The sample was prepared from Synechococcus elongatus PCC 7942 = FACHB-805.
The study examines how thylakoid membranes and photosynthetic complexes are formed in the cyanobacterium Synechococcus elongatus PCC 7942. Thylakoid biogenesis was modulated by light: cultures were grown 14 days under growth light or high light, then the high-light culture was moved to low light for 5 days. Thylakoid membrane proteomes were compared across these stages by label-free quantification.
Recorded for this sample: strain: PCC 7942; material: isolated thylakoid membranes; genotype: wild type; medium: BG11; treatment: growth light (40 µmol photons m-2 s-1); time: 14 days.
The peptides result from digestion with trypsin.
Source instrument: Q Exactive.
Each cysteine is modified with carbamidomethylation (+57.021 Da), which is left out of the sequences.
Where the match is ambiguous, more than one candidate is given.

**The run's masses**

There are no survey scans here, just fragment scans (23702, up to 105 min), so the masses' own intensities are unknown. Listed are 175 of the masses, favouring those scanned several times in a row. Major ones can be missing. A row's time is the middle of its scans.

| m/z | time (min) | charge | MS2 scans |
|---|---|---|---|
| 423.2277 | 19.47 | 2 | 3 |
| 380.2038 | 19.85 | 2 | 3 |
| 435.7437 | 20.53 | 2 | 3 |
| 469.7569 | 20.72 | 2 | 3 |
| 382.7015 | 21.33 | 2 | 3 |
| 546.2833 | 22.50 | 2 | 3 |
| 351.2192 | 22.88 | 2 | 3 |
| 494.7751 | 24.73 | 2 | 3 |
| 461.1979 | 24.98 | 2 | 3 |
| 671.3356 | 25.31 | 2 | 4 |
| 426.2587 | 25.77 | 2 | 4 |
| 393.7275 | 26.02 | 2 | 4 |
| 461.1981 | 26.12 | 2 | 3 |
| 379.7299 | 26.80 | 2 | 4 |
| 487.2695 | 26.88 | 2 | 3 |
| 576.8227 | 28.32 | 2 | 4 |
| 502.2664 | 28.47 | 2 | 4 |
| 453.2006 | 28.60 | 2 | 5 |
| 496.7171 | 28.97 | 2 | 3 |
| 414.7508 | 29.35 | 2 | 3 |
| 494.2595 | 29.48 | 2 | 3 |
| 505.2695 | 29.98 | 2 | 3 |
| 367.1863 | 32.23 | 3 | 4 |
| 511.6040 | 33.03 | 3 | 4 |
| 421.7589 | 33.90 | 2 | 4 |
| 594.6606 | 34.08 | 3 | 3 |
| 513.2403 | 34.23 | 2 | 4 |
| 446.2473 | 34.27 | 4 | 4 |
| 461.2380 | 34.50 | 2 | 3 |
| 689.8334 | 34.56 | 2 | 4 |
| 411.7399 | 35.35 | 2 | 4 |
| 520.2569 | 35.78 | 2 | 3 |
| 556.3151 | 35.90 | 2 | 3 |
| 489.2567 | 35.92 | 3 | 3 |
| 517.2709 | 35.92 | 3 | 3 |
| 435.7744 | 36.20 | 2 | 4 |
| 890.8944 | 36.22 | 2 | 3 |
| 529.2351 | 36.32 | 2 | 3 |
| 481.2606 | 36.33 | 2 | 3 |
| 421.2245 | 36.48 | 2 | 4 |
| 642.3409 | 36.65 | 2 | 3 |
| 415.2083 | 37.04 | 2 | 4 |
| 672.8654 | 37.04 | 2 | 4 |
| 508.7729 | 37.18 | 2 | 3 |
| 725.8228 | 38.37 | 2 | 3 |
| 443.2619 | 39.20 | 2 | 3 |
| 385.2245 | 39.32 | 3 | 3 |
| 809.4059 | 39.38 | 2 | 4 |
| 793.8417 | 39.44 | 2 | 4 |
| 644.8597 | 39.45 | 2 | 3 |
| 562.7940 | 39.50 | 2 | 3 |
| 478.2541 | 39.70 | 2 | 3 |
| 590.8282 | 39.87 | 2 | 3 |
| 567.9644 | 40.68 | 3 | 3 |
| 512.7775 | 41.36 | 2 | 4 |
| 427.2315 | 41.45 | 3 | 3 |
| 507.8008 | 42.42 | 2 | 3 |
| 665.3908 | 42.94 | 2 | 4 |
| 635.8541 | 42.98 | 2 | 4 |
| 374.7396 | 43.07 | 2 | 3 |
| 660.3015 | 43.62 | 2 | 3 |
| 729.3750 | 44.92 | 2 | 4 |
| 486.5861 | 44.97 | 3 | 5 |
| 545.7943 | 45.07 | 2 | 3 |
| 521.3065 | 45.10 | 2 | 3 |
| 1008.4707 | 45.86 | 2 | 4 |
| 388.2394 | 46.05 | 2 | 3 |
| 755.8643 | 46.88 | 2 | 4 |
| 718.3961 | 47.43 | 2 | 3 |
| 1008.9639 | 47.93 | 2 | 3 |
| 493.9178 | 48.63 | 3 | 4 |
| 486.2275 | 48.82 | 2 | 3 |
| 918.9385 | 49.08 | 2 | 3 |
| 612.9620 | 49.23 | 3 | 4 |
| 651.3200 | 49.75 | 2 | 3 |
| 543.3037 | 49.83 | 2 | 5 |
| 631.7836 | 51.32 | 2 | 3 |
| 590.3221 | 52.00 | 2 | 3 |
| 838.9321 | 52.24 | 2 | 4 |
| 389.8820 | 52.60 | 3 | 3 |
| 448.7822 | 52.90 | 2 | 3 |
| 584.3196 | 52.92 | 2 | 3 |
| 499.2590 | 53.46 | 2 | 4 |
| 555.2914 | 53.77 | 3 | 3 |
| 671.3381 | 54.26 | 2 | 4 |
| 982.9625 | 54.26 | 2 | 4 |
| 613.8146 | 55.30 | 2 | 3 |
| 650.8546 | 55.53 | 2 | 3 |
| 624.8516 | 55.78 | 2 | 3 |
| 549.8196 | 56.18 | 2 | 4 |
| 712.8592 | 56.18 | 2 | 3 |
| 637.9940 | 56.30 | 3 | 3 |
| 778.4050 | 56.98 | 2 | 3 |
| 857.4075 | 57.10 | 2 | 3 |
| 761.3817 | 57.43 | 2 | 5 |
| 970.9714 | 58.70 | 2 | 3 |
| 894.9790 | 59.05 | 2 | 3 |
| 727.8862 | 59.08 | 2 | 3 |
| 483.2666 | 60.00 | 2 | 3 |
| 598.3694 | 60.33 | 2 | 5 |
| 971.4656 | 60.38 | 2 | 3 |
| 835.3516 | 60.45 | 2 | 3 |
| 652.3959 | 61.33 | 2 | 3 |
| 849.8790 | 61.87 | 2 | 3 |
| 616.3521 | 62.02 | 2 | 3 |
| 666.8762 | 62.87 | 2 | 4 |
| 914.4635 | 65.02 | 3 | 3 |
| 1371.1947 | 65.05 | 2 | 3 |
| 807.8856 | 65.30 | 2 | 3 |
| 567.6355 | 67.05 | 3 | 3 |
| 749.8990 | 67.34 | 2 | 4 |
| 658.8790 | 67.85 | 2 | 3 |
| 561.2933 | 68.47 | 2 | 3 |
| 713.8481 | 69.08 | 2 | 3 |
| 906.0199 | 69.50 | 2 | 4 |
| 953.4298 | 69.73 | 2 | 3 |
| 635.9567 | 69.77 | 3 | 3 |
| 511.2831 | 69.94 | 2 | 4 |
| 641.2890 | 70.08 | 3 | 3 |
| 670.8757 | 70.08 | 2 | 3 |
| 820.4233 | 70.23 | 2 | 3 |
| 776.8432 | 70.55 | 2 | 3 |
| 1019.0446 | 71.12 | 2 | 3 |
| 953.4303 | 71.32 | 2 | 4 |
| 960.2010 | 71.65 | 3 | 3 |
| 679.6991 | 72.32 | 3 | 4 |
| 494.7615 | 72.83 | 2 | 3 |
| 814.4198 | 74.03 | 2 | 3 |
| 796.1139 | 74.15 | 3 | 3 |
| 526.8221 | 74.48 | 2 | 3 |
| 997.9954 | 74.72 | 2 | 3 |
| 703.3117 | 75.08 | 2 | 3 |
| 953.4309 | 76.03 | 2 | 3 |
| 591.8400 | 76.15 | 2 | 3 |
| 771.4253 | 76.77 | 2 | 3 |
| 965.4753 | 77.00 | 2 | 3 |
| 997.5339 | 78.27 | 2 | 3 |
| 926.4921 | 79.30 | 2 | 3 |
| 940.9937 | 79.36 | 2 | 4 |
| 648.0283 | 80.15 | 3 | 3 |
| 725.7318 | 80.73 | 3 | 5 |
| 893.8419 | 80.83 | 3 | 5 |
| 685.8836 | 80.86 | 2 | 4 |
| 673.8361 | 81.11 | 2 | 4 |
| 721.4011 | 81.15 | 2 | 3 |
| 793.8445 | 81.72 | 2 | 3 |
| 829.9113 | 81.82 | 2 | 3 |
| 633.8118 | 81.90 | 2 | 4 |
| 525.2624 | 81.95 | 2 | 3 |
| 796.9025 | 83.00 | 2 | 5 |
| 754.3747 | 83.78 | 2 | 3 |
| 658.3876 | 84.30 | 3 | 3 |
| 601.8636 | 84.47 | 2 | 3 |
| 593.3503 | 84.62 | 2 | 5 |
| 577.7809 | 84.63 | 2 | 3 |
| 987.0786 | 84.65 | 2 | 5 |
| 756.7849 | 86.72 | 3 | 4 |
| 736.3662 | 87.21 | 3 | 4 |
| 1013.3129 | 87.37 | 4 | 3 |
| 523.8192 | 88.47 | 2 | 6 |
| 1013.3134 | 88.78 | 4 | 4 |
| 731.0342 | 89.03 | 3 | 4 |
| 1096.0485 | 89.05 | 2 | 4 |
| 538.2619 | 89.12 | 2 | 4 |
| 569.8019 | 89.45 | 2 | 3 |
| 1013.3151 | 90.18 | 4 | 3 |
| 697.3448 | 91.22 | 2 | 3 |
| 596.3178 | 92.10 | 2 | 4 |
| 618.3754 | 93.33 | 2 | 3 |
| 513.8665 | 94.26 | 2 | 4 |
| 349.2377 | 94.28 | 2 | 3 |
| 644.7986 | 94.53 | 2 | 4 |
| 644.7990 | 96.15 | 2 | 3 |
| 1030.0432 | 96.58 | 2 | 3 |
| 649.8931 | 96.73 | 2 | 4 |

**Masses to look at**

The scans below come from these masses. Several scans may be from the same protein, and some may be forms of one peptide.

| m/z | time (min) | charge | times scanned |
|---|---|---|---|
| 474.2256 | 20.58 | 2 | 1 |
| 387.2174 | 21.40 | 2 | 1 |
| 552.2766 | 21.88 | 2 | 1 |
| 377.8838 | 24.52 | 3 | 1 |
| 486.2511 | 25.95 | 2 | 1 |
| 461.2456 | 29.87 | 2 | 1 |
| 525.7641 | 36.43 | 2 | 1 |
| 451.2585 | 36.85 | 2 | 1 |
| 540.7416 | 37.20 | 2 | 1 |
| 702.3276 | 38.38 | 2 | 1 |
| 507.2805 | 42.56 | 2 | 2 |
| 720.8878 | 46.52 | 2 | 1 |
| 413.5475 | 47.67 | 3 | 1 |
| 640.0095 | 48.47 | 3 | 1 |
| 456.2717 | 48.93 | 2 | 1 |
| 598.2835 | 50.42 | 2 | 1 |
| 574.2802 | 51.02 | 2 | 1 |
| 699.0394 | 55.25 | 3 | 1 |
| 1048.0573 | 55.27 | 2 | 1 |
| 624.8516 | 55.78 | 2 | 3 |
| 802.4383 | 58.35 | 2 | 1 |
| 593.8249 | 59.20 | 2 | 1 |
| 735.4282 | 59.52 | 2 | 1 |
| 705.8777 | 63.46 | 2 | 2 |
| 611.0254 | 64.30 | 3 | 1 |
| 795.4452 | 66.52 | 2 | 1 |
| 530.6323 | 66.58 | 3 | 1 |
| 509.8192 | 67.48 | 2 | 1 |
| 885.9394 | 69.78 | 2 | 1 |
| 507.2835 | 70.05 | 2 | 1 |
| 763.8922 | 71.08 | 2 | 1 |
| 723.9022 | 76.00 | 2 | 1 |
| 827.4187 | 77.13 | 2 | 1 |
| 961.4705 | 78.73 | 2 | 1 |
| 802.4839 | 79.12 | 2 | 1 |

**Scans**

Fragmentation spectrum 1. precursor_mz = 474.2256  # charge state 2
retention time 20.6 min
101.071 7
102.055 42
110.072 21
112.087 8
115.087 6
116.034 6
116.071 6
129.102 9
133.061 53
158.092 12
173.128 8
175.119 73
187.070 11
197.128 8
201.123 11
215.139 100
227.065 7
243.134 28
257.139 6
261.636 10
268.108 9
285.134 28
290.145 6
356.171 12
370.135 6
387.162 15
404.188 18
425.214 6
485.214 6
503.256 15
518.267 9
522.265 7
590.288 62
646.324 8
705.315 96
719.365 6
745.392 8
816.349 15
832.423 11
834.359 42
Assignments: 175.119: y(1); 290.145: y(2); 404.188: y(3); 503.256: y(4); 590.288: y(5); 705.315: y(6); 834.359: y(7); 243.134: b(2); 158.092: y(1)-17; 387.162: y(3)-17; 816.349: y(7)-18; 215.139: a(2); 102.055: E immonium; 112.087: R-17 immonium
Likeliest peptide: LEDSVNDR (99%)
Source protein: Alpha-1,4 glucan phosphorylase (Synpcc7942_0244, Q31RP3)
Likely co-fragmented peptide: ISVQTQNR, charge 2, m/z 473.26; its peaks: 201.123: b(2); 518.267: y(4); 646.324: y(5); 745.392: y(6); 832.423: y(7)

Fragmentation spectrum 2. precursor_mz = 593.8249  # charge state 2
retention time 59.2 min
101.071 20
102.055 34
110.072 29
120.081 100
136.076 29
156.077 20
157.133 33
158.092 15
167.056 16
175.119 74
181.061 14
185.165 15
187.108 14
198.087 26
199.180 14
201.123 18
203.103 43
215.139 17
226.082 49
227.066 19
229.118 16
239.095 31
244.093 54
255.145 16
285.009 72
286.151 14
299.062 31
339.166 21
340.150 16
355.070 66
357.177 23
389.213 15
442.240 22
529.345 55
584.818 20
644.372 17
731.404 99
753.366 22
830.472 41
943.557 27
Assignments: 175.119: y(1); 529.345: y(4); 644.372: y(5); 731.404: y(6); 830.472: y(7); 943.557: y(8); 244.093: b(2); 357.177: b(3); 158.092: y(1)-17; 286.151: y(2)-17; 226.082: b(2)-18; 227.066: b(2)-17; 339.166: b(3)-18; 340.150: b(3)-17; 101.071: a(1); 584.818: parent-18(2+); 187.108: internal VS; 201.123: internal DL-28; 229.118: internal DL
Likeliest peptide: QDLVSDLLQR (99%)
Source protein: Alpha-1,4 glucan phosphorylase (Synpcc7942_0244, Q31RP3)

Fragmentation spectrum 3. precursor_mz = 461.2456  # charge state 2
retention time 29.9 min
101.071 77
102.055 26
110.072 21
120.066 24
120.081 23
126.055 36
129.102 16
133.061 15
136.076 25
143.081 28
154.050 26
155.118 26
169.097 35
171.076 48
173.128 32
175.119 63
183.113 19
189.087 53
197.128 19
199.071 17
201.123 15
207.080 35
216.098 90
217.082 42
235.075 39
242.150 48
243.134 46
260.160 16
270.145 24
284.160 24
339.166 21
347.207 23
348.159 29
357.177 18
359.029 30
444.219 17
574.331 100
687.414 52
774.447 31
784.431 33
Assignments: 175.119: y(1); 347.207: y(3); 574.331: y(5); 687.414: y(6); 774.447: y(7); 235.075: b(2); 348.159: b(3); 444.219: y(4)-17; 171.076: b(2)-64; 284.160: b(3)-64; 207.080: a(2)
Likeliest peptide: M[Oxidation]SLLNTAR (99%)
Source protein: Alpha-1,4 glucan phosphorylase (Synpcc7942_0244, Q31RP3)

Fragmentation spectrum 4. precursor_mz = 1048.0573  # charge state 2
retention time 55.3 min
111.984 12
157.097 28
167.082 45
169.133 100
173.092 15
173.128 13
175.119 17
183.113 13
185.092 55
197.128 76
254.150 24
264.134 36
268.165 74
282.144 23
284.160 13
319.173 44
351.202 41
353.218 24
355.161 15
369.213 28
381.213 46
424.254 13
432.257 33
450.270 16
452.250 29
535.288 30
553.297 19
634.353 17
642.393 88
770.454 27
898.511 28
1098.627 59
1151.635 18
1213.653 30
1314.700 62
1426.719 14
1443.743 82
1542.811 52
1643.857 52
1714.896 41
Assignments: 175.119: y(1); 319.173: y(3); 432.257: y(4); 642.393: y(6); 770.454: y(7); 898.511: y(8); 1098.627: y(10); 1213.653: y(11); 1314.700: y(12); 1443.743: y(13); 1542.811: y(14); 1643.857: y(15); 1714.896: y(16); 185.092: b(2); 282.144: b(3); 381.213: b(4); 452.250: b(5); 553.297: b(6); 1426.719: y(13)-17; 167.082: b(2)-18; 264.134: b(3)-18; 535.288: b(6)-18; 634.353: b(7)-18; 157.097: a(2); 254.150: a(3); 353.218: a(4); 424.254: a(5); 169.133: internal PV-28; 173.092: internal AT; 197.128: internal PV; 268.165: internal PVA; 284.160: internal SPV; 369.213: internal PVAT
Likeliest peptide: PSPVATVETDSLQQPILGSR (99%)
Source protein: Photosystem I assembly protein Ycf4 (ycf4, Q31QI3)

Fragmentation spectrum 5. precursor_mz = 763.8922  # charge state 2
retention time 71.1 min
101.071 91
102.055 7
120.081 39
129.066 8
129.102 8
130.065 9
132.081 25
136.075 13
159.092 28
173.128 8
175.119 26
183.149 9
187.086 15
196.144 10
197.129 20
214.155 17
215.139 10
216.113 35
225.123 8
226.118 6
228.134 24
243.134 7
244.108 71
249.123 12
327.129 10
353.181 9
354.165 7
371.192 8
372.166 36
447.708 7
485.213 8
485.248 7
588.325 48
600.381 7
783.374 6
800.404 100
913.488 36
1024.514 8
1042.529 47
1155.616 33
Assignments: 175.119: y(1); 588.325: y(4); 800.404: y(6); 913.488: y(7); 1042.529: y(8); 1155.616: y(9); 244.108: b(2); 372.166: b(3); 485.248: b(4); 783.374: y(6)-17; 1024.514: y(8)-18; 216.113: a(2); 215.139: internal IE-28; 225.123: internal IE-18; 243.134: internal IE; 327.129: internal PDN; 353.181: internal QIE-18; 371.192: internal QIE; 101.071: Q immonium; 102.055: E immonium; 159.092: W immonium
Likeliest peptide: GWQIEIPDNWLR (99%)
Source protein: Alpha-1,4 glucan phosphorylase (Synpcc7942_0244, Q31RP3)

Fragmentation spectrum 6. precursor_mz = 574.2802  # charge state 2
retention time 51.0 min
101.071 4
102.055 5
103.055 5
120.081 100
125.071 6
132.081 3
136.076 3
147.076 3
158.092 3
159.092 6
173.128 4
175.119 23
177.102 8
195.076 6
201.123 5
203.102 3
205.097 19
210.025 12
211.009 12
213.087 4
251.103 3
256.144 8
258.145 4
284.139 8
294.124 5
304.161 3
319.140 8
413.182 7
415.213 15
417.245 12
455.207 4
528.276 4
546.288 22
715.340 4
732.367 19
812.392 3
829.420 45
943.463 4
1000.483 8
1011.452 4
Assignments: 175.119: y(1); 304.161: y(2); 417.245: y(3); 546.288: y(4); 732.367: y(5); 829.420: y(6); 415.213: y(6)(2+); 943.463: y(7); 1000.483: y(8); 205.097: b(2); 319.140: b(3); 158.092: y(1)-17; 528.276: y(4)-18; 715.340: y(5)-17; 812.392: y(6)-17; 177.102: a(2); 256.144: internal PW-28; 284.139: internal PW; 413.182: internal PWE; 455.207: internal GNPW; 102.055: E immonium; 120.081: F immonium; 159.092: W immonium
Likeliest peptide: FGNPWELER (99%)
Source protein: Alpha-1,4 glucan phosphorylase (Synpcc7942_0244, Q31RP3)

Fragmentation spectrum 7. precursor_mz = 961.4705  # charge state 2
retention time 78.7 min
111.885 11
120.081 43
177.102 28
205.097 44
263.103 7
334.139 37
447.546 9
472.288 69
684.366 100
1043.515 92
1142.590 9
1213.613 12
Assignments: 472.288: y(4); 684.366: y(6); 1043.515: y(9); 1142.590: y(10); 1213.613: y(11); 205.097: b(2); 334.139: b(3); 177.102: a(2); 263.103: internal FD; 120.081: F immonium
Likeliest peptide: GFELFDAVPFDPDSPLR (90%)
Source protein: Nitrate import ATP-binding protein NrtC (nrtC, P38045)

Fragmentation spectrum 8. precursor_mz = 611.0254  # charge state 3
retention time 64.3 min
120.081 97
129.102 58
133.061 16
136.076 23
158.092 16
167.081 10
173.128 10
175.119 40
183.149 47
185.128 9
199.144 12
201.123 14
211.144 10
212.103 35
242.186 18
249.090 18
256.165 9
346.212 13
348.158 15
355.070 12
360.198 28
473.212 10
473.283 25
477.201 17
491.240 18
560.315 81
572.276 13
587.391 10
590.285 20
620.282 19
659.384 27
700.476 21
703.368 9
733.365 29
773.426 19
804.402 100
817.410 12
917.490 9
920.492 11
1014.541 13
Assignments: 175.119: y(1); 360.198: y(3); 473.283: y(4); 560.315: y(5); 659.384: y(6); 773.426: y(7); 920.492: y(8); 242.186: b(2); 587.391: b(5); 700.476: b(6); 158.092: y(1)-17; 173.128: internal SL-28; 183.149: internal LP-28; 199.144: internal VV; 201.123: internal SL; 211.144: internal LP; 212.103: internal PN; 346.212: internal VVF; 473.212: internal PNFN; 120.081: F immonium
Likeliest peptide: LKVVFLPNFNVSLGQR (99%)
Source protein: Alpha-1,4 glucan phosphorylase (Synpcc7942_0244, Q31RP3)
Likely co-fragmented peptide: M[Oxidation]TVELINPIAIEQGMR, charge 3, m/z 610.99; its peaks: 249.090: b(2); 348.158: b(3); 477.201: b(4); 491.240: y(4); 590.285: b(5); 620.282: y(5); 703.368: b(6); 733.365: y(6); 804.402: y(7); 817.410: b(7); 917.490: y(8); 1014.541: y(9)

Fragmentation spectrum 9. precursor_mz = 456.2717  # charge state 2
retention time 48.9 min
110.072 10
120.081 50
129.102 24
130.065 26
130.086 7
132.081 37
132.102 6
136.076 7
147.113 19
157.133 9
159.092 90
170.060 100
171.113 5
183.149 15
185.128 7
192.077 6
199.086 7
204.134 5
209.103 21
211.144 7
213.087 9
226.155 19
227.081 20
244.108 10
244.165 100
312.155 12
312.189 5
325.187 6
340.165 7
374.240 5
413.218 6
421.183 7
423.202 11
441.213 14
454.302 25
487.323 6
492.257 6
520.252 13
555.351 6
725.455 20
Assignments: 147.113: y(1); 244.165: y(2); 454.302: y(4); 555.351: y(5); 725.455: y(7); 244.108: b(2); 129.102: y(1)-18; 130.086: y(1)-17; 226.155: y(2)-18; 312.189: internal LTP; 159.092: W immonium
Likeliest peptide: WGLTPLPK (99%)
Source protein: Nitrate import ATP-binding protein NrtC (nrtC, P38045)

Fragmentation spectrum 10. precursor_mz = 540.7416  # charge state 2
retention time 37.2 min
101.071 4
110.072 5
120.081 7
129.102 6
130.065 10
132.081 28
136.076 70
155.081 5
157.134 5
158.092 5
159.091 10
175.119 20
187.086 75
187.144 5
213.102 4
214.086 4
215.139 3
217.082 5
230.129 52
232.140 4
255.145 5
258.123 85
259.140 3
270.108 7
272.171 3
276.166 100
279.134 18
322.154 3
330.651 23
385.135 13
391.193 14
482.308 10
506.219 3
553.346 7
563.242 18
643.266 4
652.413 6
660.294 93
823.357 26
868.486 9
Assignments: 175.119: y(1); 276.166: y(2); 391.193: y(3); 506.219: y(4); 563.242: y(5); 660.294: y(6); 330.651: y(6)(2+); 823.357: y(7); 258.123: b(2); 158.092: y(1)-17; 259.140: y(2)-17; 643.266: y(6)-17; 230.129: a(2); 155.081: internal PG; 217.082: internal DT; 270.108: internal PGD; 385.135: internal PGDD; 136.076: Y immonium; 159.091: W immonium
Likeliest peptide: AWYPGDDTR (99%)
Source protein: Alpha-1,4 glucan phosphorylase (Synpcc7942_0244, Q31RP3)

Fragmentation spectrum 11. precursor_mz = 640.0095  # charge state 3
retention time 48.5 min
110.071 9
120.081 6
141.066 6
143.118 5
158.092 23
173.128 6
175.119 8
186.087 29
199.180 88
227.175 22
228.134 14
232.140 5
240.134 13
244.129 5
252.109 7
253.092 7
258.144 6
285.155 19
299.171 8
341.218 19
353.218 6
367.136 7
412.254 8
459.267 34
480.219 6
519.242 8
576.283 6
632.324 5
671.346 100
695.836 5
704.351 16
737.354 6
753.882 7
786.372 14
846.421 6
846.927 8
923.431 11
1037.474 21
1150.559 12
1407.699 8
Assignments: 175.119: y(1); 232.140: y(2); 459.267: y(4); 671.346: y(6); 786.372: y(7); 923.431: y(8); 1037.474: y(9); 519.242: y(9)(2+); 1150.559: y(10); 632.324: y(11)(2+); 1407.699: y(13); 704.351: y(13)(2+); 753.882: y(14)(2+); 846.421: y(16)(2+); 227.175: b(2); 341.218: b(3); 412.254: b(4); 158.092: y(1)-17; 695.836: y(13)-17(2+); 199.180: a(2); 186.087: internal NA; 228.134: internal IN; 240.134: internal GSI-18; 244.129: internal VGS; 252.109: internal NH; 253.092: internal HD; 258.144: internal GSI; 285.155: internal NAV; 299.171: internal INA; 367.136: internal NHD; 480.219: internal INHD; 110.071: H immonium; 846.927: y(16)(2+) iso1
Likeliest peptide: LINAVGSIINHDPDVQGR (99%)
Source protein: Alpha-1,4 glucan phosphorylase (Synpcc7942_0244, Q31RP3)

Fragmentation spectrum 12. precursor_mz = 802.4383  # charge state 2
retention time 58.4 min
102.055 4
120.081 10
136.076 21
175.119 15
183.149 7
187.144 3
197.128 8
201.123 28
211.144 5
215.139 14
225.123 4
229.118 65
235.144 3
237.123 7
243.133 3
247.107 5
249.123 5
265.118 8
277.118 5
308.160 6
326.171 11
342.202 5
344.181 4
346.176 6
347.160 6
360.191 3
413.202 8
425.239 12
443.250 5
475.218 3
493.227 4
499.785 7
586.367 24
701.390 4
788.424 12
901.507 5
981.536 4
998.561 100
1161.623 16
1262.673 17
Assignments: 175.119: y(1); 586.367: y(5); 701.390: y(6); 788.424: y(7); 901.507: y(8); 998.561: y(9); 499.785: y(9)(2+); 1161.623: y(10); 1262.673: y(11); 229.118: b(2); 342.202: b(3); 443.250: b(4); 981.536: y(9)-17; 425.239: b(4)-18; 201.123: a(2); 183.149: internal PL-28; 187.144: internal IT-28; 197.128: internal IT-18; 211.144: internal PL; 215.139: internal IT; 225.123: internal EI-18; 237.123: internal TY-28; 243.133: internal EI; 247.107: internal TY-18; 265.118: internal TY; 326.171: internal EIT-18; 344.181: internal EIT; 413.202: internal PLSD; 102.055: E immonium; 136.076: Y immonium
Likeliest peptide: VEITYPLSDIQAVR (99%)
Source protein: Photosystem I assembly protein Ycf4 (ycf4, Q31QI3)

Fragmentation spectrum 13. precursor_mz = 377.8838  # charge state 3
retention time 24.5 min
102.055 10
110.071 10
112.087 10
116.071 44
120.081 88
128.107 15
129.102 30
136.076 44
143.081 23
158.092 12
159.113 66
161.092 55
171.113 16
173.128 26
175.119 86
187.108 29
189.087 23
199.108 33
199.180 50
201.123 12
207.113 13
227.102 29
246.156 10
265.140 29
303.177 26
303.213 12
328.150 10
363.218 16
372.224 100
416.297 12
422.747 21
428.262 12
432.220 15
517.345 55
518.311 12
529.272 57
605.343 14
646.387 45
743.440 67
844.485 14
Assignments: 175.119: y(1); 303.213: y(2); 416.297: y(3); 517.345: y(4); 646.387: y(5); 743.440: y(6); 372.224: y(6)(2+); 844.485: y(7); 422.747: y(7)(2+); 189.087: b(2); 158.092: y(1)-17; 363.218: y(6)-18(2+); 161.092: a(2); 159.113: internal SV-28; 171.113: internal TP-28; 173.128: internal VT-28; 187.108: internal SV; 199.108: internal TP; 201.123: internal VT; 227.102: internal PE; 328.150: internal TPE; 102.055: E immonium; 112.087: R-17 immonium
Likeliest peptide: TSVTPETLKR (99%)
Source protein: Alpha-1,4 glucan phosphorylase (Synpcc7942_0244, Q31RP3)

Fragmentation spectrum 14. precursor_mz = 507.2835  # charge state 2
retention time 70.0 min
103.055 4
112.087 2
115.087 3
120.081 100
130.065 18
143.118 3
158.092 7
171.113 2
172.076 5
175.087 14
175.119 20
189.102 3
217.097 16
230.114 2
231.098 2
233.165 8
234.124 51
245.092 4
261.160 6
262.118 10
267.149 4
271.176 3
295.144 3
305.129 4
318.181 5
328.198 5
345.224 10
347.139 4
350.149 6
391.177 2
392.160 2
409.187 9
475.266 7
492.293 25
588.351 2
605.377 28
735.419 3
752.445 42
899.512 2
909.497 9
Assignments: 175.119: y(1); 345.224: y(3); 492.293: y(4); 605.377: y(5); 752.445: y(6); 899.512: y(7); 262.118: b(2); 409.187: b(3); 158.092: y(1)-17; 271.176: y(2)-17; 328.198: y(3)-17; 475.266: y(4)-17; 588.351: y(5)-17; 735.419: y(6)-17; 245.092: b(2)-17; 391.177: b(3)-18; 392.160: b(3)-17; 234.124: a(2); 143.118: internal GL-28; 171.113: internal GL; 233.165: internal FL-28; 261.160: internal FL; 267.149: internal FF-28; 295.144: internal FF; 318.181: internal LFG; 112.087: R-17 immonium; 120.081: F immonium
Likeliest peptide: NFFLFGLR (99%)
Source protein: Alpha-1,4 glucan phosphorylase (Synpcc7942_0244, Q31RP3)

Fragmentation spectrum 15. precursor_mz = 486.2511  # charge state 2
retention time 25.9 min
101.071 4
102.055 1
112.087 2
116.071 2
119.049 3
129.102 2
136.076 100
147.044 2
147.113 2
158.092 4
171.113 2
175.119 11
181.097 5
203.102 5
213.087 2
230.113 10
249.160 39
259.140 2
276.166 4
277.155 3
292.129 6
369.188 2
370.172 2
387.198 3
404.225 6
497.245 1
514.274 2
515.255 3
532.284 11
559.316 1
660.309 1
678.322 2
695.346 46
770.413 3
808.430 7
Assignments: 175.119: y(1); 276.166: y(2); 404.225: y(3); 532.284: y(4); 695.346: y(5); 808.430: y(6); 277.155: b(2); 158.092: y(1)-17; 387.198: y(3)-17; 514.274: y(4)-18; 515.255: y(4)-17; 678.322: b(5)-18; 249.160: a(2); 230.113: internal QT; 292.129: internal YQ; 101.071: Q immonium; 112.087: R-17 immonium; 136.076: Y immonium
Likeliest peptide: YIYQQTR (99%)
Source protein: Alpha-1,4 glucan phosphorylase (Synpcc7942_0244, Q31RP3)

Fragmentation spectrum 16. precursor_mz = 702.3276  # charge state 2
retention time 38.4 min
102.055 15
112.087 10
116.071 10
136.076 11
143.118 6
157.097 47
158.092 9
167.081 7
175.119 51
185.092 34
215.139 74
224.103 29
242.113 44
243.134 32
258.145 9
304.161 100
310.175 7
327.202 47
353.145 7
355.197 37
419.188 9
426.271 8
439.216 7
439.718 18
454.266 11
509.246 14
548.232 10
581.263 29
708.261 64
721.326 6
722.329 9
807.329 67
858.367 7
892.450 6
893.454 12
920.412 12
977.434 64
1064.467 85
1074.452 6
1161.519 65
Assignments: 175.119: y(1); 304.161: y(2); 419.188: y(3); 548.232: y(4); 708.261: y(5); 807.329: y(6); 920.412: y(7); 977.434: y(8); 1064.467: y(9); 1161.519: y(10); 581.263: y(10)(2+); 243.134: b(2); 158.092: y(1)-17; 215.139: a(2); 157.097: internal PS-28; 167.081: internal PS-18; 185.092: internal PS; 224.103: internal PSG-18; 242.113: internal PSG; 258.145: internal SGL; 355.197: internal PSGL; 454.266: internal PSGLV; 102.055: E immonium; 112.087: R-17 immonium
Likeliest peptide: LEPSGLVCEDER (99%)
Source protein: Alpha-1,4 glucan phosphorylase (Synpcc7942_0244, Q31RP3)

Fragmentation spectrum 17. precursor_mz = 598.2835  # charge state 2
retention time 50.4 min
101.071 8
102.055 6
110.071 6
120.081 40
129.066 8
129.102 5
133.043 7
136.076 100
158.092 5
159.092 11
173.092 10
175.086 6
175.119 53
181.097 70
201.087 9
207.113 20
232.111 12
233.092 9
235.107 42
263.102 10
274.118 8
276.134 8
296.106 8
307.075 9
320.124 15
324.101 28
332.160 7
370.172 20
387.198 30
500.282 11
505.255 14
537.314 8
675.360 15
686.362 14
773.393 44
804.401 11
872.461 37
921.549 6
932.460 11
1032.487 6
Assignments: 175.119: y(1); 387.198: y(3); 500.282: y(4); 686.362: y(5); 773.393: y(6); 872.461: y(7); 1032.487: y(8); 324.101: b(2); 158.092: y(1)-17; 370.172: y(3)-17; 296.106: a(2); 274.118: internal SW; 133.043: C(cam) immonium; 136.076: Y immonium; 159.092: W immonium
Likeliest peptide: YCVSWIPDR (99%)
Source protein: Alpha-1,4 glucan phosphorylase (Synpcc7942_0244, Q31RP3)

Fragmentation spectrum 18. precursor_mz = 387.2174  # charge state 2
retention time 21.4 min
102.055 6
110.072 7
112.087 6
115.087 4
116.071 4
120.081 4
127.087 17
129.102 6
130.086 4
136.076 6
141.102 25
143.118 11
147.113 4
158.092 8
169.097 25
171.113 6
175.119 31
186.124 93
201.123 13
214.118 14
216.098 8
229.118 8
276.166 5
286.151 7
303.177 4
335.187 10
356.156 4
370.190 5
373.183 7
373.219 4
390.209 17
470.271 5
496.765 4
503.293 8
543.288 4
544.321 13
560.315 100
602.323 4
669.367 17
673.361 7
Assignments: 175.119: y(1); 303.177: y(2); 560.315: y(5); 214.118: b(2); 158.092: y(1)-17; 286.151: y(2)-17; 543.288: y(5)-17; 186.124: a(2); 143.118: internal LG-28; 171.113: internal LG; 201.123: internal SL; 112.087: R-17 immonium
Likeliest peptide: NVSLGQR (75%)
Source protein: Alpha-1,4 glucan phosphorylase (Synpcc7942_0244, Q31RP3), if the peptide is right

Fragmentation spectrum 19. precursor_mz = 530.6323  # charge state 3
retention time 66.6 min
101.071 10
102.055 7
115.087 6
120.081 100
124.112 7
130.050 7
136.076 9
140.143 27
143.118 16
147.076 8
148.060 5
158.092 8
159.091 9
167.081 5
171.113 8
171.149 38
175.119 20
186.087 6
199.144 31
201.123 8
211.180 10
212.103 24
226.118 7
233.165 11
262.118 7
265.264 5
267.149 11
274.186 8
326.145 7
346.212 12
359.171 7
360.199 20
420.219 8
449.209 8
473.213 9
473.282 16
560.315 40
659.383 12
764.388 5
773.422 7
Compared with scan 8, this peptide measures about 241.18 Da lighter. Recurring here: scan 8's y(1), y(3), y(4), y(5), y(6) and y(7). Moved by the same mass: that scan's b(5) to 346.212 (b(3) here).
Assignments: 175.119: y(1); 360.199: y(3); 473.282: y(4); 560.315: y(5); 659.383: y(6); 773.422: y(7); 199.144: b(2); 346.212: b(3); 158.092: y(1)-17; 171.149: a(2); 143.118: internal LG-28; 171.113: internal LG; 186.087: internal GQ; 201.123: internal SL; 212.103: internal PN; 262.118: internal NF; 359.171: internal PNF; 473.213: internal PNFN; 101.071: Q immonium; 120.081: F immonium
Likeliest peptide: VVFLPNFNVSLGQR (99%)
Source protein: Alpha-1,4 glucan phosphorylase (Synpcc7942_0244, Q31RP3)

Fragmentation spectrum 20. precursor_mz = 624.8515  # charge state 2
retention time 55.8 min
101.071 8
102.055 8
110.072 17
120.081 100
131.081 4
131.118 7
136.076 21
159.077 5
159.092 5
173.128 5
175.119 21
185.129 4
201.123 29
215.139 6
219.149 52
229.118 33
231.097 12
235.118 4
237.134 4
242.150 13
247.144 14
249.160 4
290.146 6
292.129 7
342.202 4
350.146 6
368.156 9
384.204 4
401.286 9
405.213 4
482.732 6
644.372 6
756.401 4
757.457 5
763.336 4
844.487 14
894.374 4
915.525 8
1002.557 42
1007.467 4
Assignments: 175.119: y(1); 401.286: y(3); 644.372: y(5); 757.457: y(6); 844.487: y(7); 915.525: y(8); 1002.557: y(9); 247.144: b(2); 405.213: b(4); 219.149: a(2); 131.081: internal SA-28; 159.077: internal SA; 173.128: internal SL-28; 201.123: internal SL; 229.118: internal DI; 242.150: internal LQ; 342.202: internal DII; 101.071: Q immonium; 120.081: F immonium
Likeliest peptide: FVSASLQDIIR (99%)
Source protein: Alpha-1,4 glucan phosphorylase (Synpcc7942_0244, Q31RP3)

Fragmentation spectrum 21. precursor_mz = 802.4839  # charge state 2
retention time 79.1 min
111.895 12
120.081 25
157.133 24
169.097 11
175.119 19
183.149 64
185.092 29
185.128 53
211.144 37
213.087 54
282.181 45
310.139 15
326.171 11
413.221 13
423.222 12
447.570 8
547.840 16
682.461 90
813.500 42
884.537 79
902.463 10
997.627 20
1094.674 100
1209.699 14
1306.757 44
Assignments: 175.119: y(1); 682.461: y(6); 813.500: y(7); 884.537: y(8); 997.627: y(9); 1094.674: y(10); 547.840: y(10)(2+); 1209.699: y(11); 1306.757: y(12); 185.128: b(2); 157.133: a(2); 169.097: internal PA; 183.149: internal IP-28; 185.092: internal PD-28; 211.144: internal IP; 213.087: internal PD; 282.181: internal AIP; 310.139: internal PDP; 326.171: internal IPD; 413.221: internal PIAM; 423.222: internal IPDP
Likeliest peptide: LAIPDPIAMPALLLR (99%)
Source protein: Nitrate import ATP-binding protein NrtC (nrtC, P38045)

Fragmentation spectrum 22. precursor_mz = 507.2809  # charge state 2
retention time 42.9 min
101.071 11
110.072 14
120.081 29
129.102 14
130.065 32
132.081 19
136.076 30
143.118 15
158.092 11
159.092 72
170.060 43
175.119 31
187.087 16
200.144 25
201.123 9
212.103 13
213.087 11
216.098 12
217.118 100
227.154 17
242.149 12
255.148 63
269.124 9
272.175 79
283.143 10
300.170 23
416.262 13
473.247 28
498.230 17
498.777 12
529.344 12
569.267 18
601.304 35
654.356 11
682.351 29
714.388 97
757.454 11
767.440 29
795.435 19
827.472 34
Assignments: 175.119: y(1); 272.175: y(2); 473.247: y(4); 601.304: y(5); 714.388: y(6); 827.472: y(7); 300.170: b(2); 158.092: y(1)-17; 255.148: y(2)-17; 212.103: internal NP; 216.098: internal QS; 242.149: internal LQ; 101.071: Q immonium; 159.092: W immonium
Likeliest peptide: WLLQSNPR (99%)
Source protein: Alpha-1,4 glucan phosphorylase (Synpcc7942_0244, Q31RP3)

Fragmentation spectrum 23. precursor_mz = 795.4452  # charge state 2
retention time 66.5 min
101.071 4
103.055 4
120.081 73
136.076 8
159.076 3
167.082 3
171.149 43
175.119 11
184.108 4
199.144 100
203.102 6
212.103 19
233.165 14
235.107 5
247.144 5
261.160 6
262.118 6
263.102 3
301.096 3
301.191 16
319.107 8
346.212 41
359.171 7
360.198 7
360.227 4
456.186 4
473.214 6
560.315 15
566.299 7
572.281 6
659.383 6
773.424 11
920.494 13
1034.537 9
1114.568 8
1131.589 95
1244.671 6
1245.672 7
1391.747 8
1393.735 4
The same neutral mass as scan 19, in a different charge state and at about the same time. The peaks in common include scan 19's b(2), b(3), y(1), y(3), y(5), y(6) and y(7).
Assignments: 175.119: y(1); 360.198: y(3); 560.315: y(5); 659.383: y(6); 773.424: y(7); 920.494: y(8); 1034.537: y(9); 1131.589: y(10); 566.299: y(10)(2+); 1244.671: y(11); 1391.747: y(12); 199.144: b(2); 346.212: b(3); 1114.568: y(10)-17; 171.149: a(2); 184.108: internal PN-28; 212.103: internal PN; 233.165: internal FL-28; 247.144: internal VF; 261.160: internal FL; 262.118: internal NF; 359.171: internal PNF; 360.227: internal VFL; 473.214: internal PNFN; 572.281: internal PNFNV; 101.071: Q immonium; 120.081: F immonium; 1245.672: y(11) iso1
Likeliest peptide: VVFLPNFNVSLGQR (99%)
Source protein: Alpha-1,4 glucan phosphorylase (Synpcc7942_0244, Q31RP3)

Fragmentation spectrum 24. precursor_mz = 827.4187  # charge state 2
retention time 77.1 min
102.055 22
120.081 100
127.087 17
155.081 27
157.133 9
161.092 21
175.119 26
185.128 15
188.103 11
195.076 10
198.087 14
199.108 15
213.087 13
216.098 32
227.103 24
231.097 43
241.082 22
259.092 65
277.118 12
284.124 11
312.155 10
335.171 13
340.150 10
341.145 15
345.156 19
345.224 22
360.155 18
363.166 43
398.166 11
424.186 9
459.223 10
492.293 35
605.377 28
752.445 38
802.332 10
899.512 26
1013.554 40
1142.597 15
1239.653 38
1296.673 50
Against scan 14, the neutral mass is about 640.27 Da heavier. Shared peaks include that scan's y(1), y(3), y(4), y(5), y(6) and y(7).
Assignments: 175.119: y(1); 345.224: y(3); 492.293: y(4); 605.377: y(5); 752.445: y(6); 899.512: y(7); 1013.554: y(8); 1142.597: y(9); 1239.653: y(10); 1296.673: y(11); 259.092: b(2); 241.082: b(2)-18; 340.150: b(3)-18; 102.055: a(1); 231.097: a(2); 127.087: internal GP-28; 155.081: internal GP; 199.108: internal PE-28; 227.103: internal PE; 284.124: internal GPE; 341.145: internal PEN; 398.166: internal GPEN; 120.081: F immonium
Likeliest peptide: EEVGPENFFLFGLR (99%)
Source protein: Alpha-1,4 glucan phosphorylase (Synpcc7942_0244, Q31RP3)

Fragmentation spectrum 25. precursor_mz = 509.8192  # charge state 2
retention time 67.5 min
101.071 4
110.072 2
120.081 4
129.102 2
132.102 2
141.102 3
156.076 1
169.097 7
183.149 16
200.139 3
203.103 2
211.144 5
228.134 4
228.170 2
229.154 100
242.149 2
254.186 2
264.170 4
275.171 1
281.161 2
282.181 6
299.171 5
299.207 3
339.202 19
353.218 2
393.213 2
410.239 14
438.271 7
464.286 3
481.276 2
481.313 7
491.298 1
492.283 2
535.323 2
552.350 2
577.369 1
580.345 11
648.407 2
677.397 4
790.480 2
Assignments: 132.102: y(1); 229.154: y(2); 169.097: b(2); 282.181: b(3); 410.239: b(4); 580.345: b(6); 677.397: b(7); 790.480: b(8); 211.144: y(2)-18; 264.170: b(3)-18; 393.213: b(4)-17; 491.298: b(5)-18; 492.283: b(5)-17; 141.102: a(2); 254.186: a(3); 552.350: a(6); 200.139: internal QV-28; 228.134: internal QV; 242.149: internal IQ; 299.171: internal QVA; 339.202: internal PIQ; 438.271: internal PIQV; 101.071: Q immonium
Likeliest peptide: APIQVAPIPL (99%)
Source protein: Nitrate import ATP-binding protein NrtC (nrtC, P38045)

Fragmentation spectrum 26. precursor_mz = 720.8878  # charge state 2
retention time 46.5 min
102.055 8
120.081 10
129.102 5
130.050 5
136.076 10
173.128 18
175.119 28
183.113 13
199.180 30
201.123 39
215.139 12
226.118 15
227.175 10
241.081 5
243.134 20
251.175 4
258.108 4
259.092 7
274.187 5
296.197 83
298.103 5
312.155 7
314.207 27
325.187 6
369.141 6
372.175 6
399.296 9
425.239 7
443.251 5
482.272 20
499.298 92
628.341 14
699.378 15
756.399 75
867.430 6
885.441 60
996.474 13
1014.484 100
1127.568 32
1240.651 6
Assignments: 175.119: y(1); 274.187: y(2); 499.298: y(4); 628.341: y(5); 699.378: y(6); 756.399: y(7); 885.441: y(8); 1014.484: y(9); 1127.568: y(10); 1240.651: y(11); 201.123: b(2); 314.207: b(3); 482.272: y(4)-17; 867.430: y(8)-18; 996.474: y(9)-18; 183.113: b(2)-18; 296.197: b(3)-18; 173.128: a(2); 199.180: internal LI-28; 215.139: internal IE-28; 226.118: internal PQ; 227.175: internal LI; 241.081: internal EE-18; 243.134: internal IE; 258.108: internal EGA; 259.092: internal EE; 325.187: internal PQV; 372.175: internal IEE; 443.251: internal SLIE; 102.055: E immonium
Likeliest peptide: LSLIEEGAEPQVR (99%)
Source protein: Alpha-1,4 glucan phosphorylase (Synpcc7942_0244, Q31RP3)

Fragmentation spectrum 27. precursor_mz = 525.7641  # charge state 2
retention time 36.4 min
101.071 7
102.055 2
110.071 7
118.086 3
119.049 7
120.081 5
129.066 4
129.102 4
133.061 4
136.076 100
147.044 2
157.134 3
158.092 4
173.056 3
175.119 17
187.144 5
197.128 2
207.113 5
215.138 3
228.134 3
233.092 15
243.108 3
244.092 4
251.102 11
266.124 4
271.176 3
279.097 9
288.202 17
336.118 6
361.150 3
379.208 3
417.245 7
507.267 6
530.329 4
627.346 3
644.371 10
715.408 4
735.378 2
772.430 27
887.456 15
Assignments: 175.119: y(1); 288.202: y(2); 417.245: y(3); 530.329: y(4); 644.371: y(5); 715.408: y(6); 772.430: y(7); 887.456: y(8); 279.097: b(2); 336.118: b(3); 158.092: y(1)-17; 271.176: y(2)-17; 627.346: y(5)-17; 251.102: a(2); 101.071: internal GA-28; 129.066: internal GA; 173.056: internal DG; 228.134: internal NI; 243.108: internal GAN; 244.092: internal DGA; 102.055: E immonium; 136.076: Y immonium
Likeliest peptide: YDGANIEIR (99%)
Source protein: Alpha-1,4 glucan phosphorylase (Synpcc7942_0244, Q31RP3)

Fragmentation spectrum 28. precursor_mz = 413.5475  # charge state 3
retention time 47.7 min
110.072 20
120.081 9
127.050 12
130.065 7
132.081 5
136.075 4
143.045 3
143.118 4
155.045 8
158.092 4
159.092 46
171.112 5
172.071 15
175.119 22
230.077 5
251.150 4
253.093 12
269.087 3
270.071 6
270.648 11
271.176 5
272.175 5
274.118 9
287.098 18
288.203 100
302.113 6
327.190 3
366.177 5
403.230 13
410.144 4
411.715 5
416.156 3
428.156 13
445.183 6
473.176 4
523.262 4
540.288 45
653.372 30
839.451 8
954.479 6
Assignments: 175.119: y(1); 288.203: y(2); 403.230: y(3); 540.288: y(4); 270.648: y(4)(2+); 653.372: y(5); 327.190: y(5)(2+); 839.451: y(6); 954.479: y(7); 171.112: b(2); 158.092: y(1)-17; 271.176: y(2)-17; 523.262: y(4)-17; 411.715: y(6)-17(2+); 143.118: a(2); 172.071: internal GN; 230.077: internal ND; 251.150: internal IH; 253.093: internal HD; 274.118: internal DW-28; 287.098: internal GND; 302.113: internal DW; 366.177: internal IHD; 416.156: internal NDW; 473.176: internal GNDW; 110.072: H immonium; 159.092: W immonium
Likeliest peptide: IGNDWIHDLR (99%)
Source protein: Alpha-1,4 glucan phosphorylase (Synpcc7942_0244, Q31RP3)

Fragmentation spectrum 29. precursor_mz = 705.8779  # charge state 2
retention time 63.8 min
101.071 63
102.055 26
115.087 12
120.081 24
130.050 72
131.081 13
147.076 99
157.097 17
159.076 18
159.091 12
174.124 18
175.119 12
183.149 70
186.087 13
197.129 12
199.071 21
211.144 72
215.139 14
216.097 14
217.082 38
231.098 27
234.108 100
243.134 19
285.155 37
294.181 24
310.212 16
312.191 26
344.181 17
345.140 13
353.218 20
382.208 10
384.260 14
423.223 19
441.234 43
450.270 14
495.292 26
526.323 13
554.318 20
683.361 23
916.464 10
Assignments: 147.076: y(1); 234.108: y(2); 916.464: y(8); 157.097: b(2); 285.155: b(3); 382.208: b(4); 495.292: b(5); 130.050: y(1)-17; 216.097: y(2)-18; 217.082: y(2)-17; 345.140: y(3)-18; 294.181: internal PLT-18; 312.191: internal PLT; 344.181: internal LTE; 441.234: internal PLTE; 554.318: internal PLTEL; 683.361: internal PLTELE; 101.071: Q immonium; 102.055: E immonium
Likeliest peptide: VGQPLPLTELESQ (99%)
Source protein: Photosystem I assembly protein Ycf4 (ycf4, Q31QI3)

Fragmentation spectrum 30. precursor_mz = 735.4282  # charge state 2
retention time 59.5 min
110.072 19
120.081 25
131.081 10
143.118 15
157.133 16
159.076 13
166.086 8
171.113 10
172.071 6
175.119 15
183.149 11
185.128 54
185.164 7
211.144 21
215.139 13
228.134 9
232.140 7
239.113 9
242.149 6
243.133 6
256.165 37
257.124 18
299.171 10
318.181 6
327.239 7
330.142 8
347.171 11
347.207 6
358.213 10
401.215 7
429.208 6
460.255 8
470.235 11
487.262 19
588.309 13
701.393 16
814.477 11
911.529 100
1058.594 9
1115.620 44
Assignments: 175.119: y(1); 487.262: y(4); 588.309: y(5); 701.393: y(6); 814.477: y(7); 911.529: y(8); 1058.594: y(9); 1115.620: y(10); 185.128: b(2); 256.165: b(3); 470.235: y(4)-17; 157.133: a(2); 143.118: internal AV-28; 171.113: internal AV; 183.149: internal PL-28; 211.144: internal PL; 215.139: internal IT; 228.134: internal AVG; 242.149: internal AAV; 299.171: internal AAVG; 358.213: internal FPL; 401.215: internal VGFP; 120.081: F immonium
Likeliest peptide: IAAVGFPLITPSQR (99%)
Source protein: Nitrate import ATP-binding protein NrtC (nrtC, P38045)

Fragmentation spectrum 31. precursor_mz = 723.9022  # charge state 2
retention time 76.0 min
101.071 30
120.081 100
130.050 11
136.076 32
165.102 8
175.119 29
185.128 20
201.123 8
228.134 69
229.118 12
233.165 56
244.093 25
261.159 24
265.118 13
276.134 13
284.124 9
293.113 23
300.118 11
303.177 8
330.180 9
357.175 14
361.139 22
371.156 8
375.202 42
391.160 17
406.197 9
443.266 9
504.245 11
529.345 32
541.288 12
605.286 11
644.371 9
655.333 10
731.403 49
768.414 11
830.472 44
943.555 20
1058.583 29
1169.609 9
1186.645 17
Against scan 2, this peptide measures about 260.15 Da heavier. Recurring here: that scan's y(1), y(4), y(5), y(6), y(7) and y(8). Shifted by that mass: that scan's b(2) to 504.245 (b(4) here).
Assignments: 175.119: y(1); 303.177: y(2); 529.345: y(4); 644.371: y(5); 731.403: y(6); 830.472: y(7); 943.555: y(8); 1058.583: y(9); 1186.645: y(10); 261.159: b(2); 504.245: b(4); 1169.609: y(10)-17; 233.165: a(2); 201.123: internal DL-28; 229.118: internal DL; 244.093: internal QD; 276.134: internal FQ; 357.175: internal QDL; 391.160: internal FQD; 101.071: Q immonium; 120.081: F immonium
Likeliest peptide: LFQDLVSDLLQR (99%)
Source protein: Alpha-1,4 glucan phosphorylase (Synpcc7942_0244, Q31RP3)

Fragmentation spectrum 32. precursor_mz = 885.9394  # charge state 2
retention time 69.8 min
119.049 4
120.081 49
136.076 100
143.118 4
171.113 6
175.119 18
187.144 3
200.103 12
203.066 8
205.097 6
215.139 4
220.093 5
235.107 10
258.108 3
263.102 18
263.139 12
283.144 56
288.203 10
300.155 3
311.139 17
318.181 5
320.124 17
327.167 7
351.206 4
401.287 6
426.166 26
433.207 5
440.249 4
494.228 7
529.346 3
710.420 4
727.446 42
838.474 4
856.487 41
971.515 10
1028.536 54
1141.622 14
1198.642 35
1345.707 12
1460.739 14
Assignments: 175.119: y(1); 288.203: y(2); 401.287: y(3); 529.346: y(4); 727.446: y(6); 856.487: y(7); 971.515: y(8); 1028.536: y(9); 1141.622: y(10); 1198.642: y(11); 1345.707: y(12); 1460.739: y(13); 311.139: b(2); 426.166: b(3); 710.420: y(6)-17; 838.474: y(7)-18; 283.144: a(2); 143.118: internal GL-28; 171.113: internal GL; 205.097: internal FG; 235.107: internal FD-28; 263.102: internal FD; 318.181: internal FGL; 320.124: internal DFG; 327.167: internal PTQ; 433.207: internal DFGL; 440.249: internal PTQI; 120.081: F immonium; 136.076: Y immonium
Likeliest peptide: YFDFGLGDEPTQILR (99%)
Source protein: Nitrate import ATP-binding protein NrtC (nrtC, P38045)

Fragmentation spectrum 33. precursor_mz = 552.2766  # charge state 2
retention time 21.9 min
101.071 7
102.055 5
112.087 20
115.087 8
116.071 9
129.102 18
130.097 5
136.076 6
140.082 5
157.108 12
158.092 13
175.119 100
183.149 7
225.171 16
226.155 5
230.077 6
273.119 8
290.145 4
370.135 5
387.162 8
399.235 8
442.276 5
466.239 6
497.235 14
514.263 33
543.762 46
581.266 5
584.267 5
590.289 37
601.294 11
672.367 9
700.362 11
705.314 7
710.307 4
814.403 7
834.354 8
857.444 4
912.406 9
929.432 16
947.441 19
Compared with scan 1, the neutral mass is about 156.10 Da heavier. Recurring here: scan 1's y(1), y(2), y(5), y(6) and y(7). Moved by the same mass: that scan's b(2) to 399.235 (b(3) here).
Assignments: 175.119: y(1); 290.145: y(2); 590.289: y(5); 705.314: y(6); 834.354: y(7); 947.441: y(8); 399.235: b(3); 514.263: b(4); 601.294: b(5); 700.362: b(6); 814.403: b(7); 929.432: b(8); 157.108: y(1)-18; 158.092: y(1)-17; 273.119: y(2)-17; 387.162: y(3)-17; 497.235: b(4)-17; 584.267: b(5)-17; 912.406: b(8)-17; 672.367: a(6); 543.762: parent-17(2+); 230.077: internal ND; 102.055: E immonium; 112.087: R-17 immonium
Likeliest peptide: RLEDSVNDR (99%)
Source protein: Alpha-1,4 glucan phosphorylase (Synpcc7942_0244, Q31RP3)

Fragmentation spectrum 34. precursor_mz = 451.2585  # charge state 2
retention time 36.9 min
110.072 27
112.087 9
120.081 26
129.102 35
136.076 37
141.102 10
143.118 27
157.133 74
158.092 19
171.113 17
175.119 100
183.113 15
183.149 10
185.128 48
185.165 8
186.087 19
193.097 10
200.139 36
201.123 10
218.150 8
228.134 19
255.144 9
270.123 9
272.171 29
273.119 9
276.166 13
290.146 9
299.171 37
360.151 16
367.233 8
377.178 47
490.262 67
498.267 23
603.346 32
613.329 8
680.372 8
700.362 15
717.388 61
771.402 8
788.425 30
Assignments: 175.119: y(1); 290.146: y(2); 377.178: y(3); 490.262: y(4); 603.346: y(5); 717.388: y(6); 788.425: y(7); 185.128: b(2); 299.171: b(3); 158.092: y(1)-17; 273.119: y(2)-17; 360.151: y(3)-17; 700.362: y(6)-17; 771.402: y(7)-17; 157.133: a(2); 183.113: internal IS-18; 186.087: internal AN; 200.139: internal NL-28; 201.123: internal IS; 228.134: internal NL; 112.087: R-17 immonium
Likeliest peptide: LANLISDR (99%)
Source protein: Alpha-1,4 glucan phosphorylase (Synpcc7942_0244, Q31RP3)

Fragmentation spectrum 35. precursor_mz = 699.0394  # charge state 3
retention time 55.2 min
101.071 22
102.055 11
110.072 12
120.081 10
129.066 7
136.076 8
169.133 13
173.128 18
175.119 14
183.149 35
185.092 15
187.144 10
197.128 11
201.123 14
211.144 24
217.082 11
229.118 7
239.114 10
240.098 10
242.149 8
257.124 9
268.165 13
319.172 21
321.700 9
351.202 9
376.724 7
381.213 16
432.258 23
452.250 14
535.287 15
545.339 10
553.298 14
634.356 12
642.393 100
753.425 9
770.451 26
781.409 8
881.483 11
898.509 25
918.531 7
Same neutral mass as scan 4, at another charge and at about the same time. Shared peaks include scan 4's b(5), b(6), y(1), y(3), y(4), y(6), y(7) and y(8).
Assignments: 175.119: y(1); 319.172: y(3); 432.258: y(4); 545.339: y(5); 642.393: y(6); 321.700: y(6)(2+); 770.451: y(7); 898.509: y(8); 185.092: b(2); 381.213: b(4); 452.250: b(5); 553.298: b(6); 781.409: b(8); 753.425: y(7)-17; 376.724: y(7)-18(2+); 881.483: y(8)-17; 535.287: b(6)-18; 634.356: b(7)-18; 169.133: internal PV-28; 173.128: internal TV-28; 183.149: internal PI-28; 197.128: internal PV; 201.123: internal TV; 211.144: internal PI; 217.082: internal TD; 229.118: internal VE; 242.149: internal LQ; 257.124: internal QQ; 268.165: internal PVA; 101.071: Q immonium; 102.055: E immonium
Likeliest peptide: PSPVATVETDSLQQPILGSR (99%)
Source protein: Photosystem I assembly protein Ycf4 (ycf4, Q31QI3)

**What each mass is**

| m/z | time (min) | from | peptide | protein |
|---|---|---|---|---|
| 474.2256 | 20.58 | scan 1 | LEDSVNDR | Alpha-1,4 glucan phosphorylase (Q31RP3) |
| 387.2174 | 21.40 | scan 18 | NVSLGQR (uncertain) | Alpha-1,4 glucan phosphorylase (Q31RP3), if the peptide is right |
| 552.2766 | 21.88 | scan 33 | RLEDSVNDR | Alpha-1,4 glucan phosphorylase (Q31RP3) |
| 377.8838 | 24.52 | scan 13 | TSVTPETLKR | Alpha-1,4 glucan phosphorylase (Q31RP3) |
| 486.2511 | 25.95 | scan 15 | YIYQQTR | Alpha-1,4 glucan phosphorylase (Q31RP3) |
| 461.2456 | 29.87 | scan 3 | M[Oxidation]SLLNTAR | Alpha-1,4 glucan phosphorylase (Q31RP3) |
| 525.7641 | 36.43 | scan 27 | YDGANIEIR | Alpha-1,4 glucan phosphorylase (Q31RP3) |
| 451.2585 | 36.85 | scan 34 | LANLISDR | Alpha-1,4 glucan phosphorylase (Q31RP3) |
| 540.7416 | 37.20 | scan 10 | AWYPGDDTR | Alpha-1,4 glucan phosphorylase (Q31RP3) |
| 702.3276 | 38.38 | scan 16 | LEPSGLVCEDER | Alpha-1,4 glucan phosphorylase (Q31RP3) |
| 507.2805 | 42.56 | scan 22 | WLLQSNPR | Alpha-1,4 glucan phosphorylase (Q31RP3) |
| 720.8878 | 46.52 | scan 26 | LSLIEEGAEPQVR | Alpha-1,4 glucan phosphorylase (Q31RP3) |
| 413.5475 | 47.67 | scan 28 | IGNDWIHDLR | Alpha-1,4 glucan phosphorylase (Q31RP3) |
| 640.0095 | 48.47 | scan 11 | LINAVGSIINHDPDVQGR | Alpha-1,4 glucan phosphorylase (Q31RP3) |
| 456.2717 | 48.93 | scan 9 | WGLTPLPK | nrtC |
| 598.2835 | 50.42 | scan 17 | YCVSWIPDR | Alpha-1,4 glucan phosphorylase (Q31RP3) |
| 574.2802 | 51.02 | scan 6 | FGNPWELER | Alpha-1,4 glucan phosphorylase (Q31RP3) |
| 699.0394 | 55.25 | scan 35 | PSPVATVETDSLQQPILGSR | ycf4 |
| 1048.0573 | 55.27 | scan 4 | PSPVATVETDSLQQPILGSR | ycf4 |
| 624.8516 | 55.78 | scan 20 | FVSASLQDIIR | Alpha-1,4 glucan phosphorylase (Q31RP3) |
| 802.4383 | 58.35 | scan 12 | VEITYPLSDIQAVR | ycf4 |
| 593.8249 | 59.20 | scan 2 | QDLVSDLLQR | Alpha-1,4 glucan phosphorylase (Q31RP3) |
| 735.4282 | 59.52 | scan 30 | IAAVGFPLITPSQR | nrtC |
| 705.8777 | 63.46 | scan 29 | VGQPLPLTELESQ | ycf4 |
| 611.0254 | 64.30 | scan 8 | LKVVFLPNFNVSLGQR | Alpha-1,4 glucan phosphorylase (Q31RP3) |
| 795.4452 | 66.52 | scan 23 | VVFLPNFNVSLGQR | Alpha-1,4 glucan phosphorylase (Q31RP3) |
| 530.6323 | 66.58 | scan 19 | VVFLPNFNVSLGQR | Alpha-1,4 glucan phosphorylase (Q31RP3) |
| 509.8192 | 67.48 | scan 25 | APIQVAPIPL | nrtC |
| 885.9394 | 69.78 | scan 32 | YFDFGLGDEPTQILR | nrtC |
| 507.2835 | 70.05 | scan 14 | NFFLFGLR | Alpha-1,4 glucan phosphorylase (Q31RP3) |
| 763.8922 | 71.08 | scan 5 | GWQIEIPDNWLR | Alpha-1,4 glucan phosphorylase (Q31RP3) |
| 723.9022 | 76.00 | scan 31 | LFQDLVSDLLQR | Alpha-1,4 glucan phosphorylase (Q31RP3) |
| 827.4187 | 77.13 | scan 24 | EEVGPENFFLFGLR | Alpha-1,4 glucan phosphorylase (Q31RP3) |
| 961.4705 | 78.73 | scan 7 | GFELFDAVPFDPDSPLR | nrtC |
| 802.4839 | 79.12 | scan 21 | LAIPDPIAMPALLLR | nrtC |

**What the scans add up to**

- Scans 1, 2, 3, 5, 6, 8, 10, 11, 13, 14, 15, 16, 17, 19, 20, 22, 23, 24, 26, 27, 28, 31, 33 and 34: 23 peptides of Alpha-1,4 glucan phosphorylase (Synpcc7942_0244, Q31RP3). These scans cover residues 17-38, 182-202, 225-233, 313-323, 422-430, 434-446, 497-522, 526-534, 554-560, 628-661, 698-720, 763-774 and 806-813 of its 844 residues. Scan 18 may belong here too.
- Scans 4, 12, 29 and 35: 3 peptides of Photosystem I assembly protein Ycf4 (ycf4, Q31QI3). These scans cover residues 2-21, 120-133 and 161-173 of its 188 residues.
- Scans 7, 9, 21, 25, 30 and 32: 6 peptides of Nitrate import ATP-binding protein NrtC (nrtC, P38045). These scans cover residues 398-412, 540-554, 581-588, 607-637 and 646-655 of its 659 residues.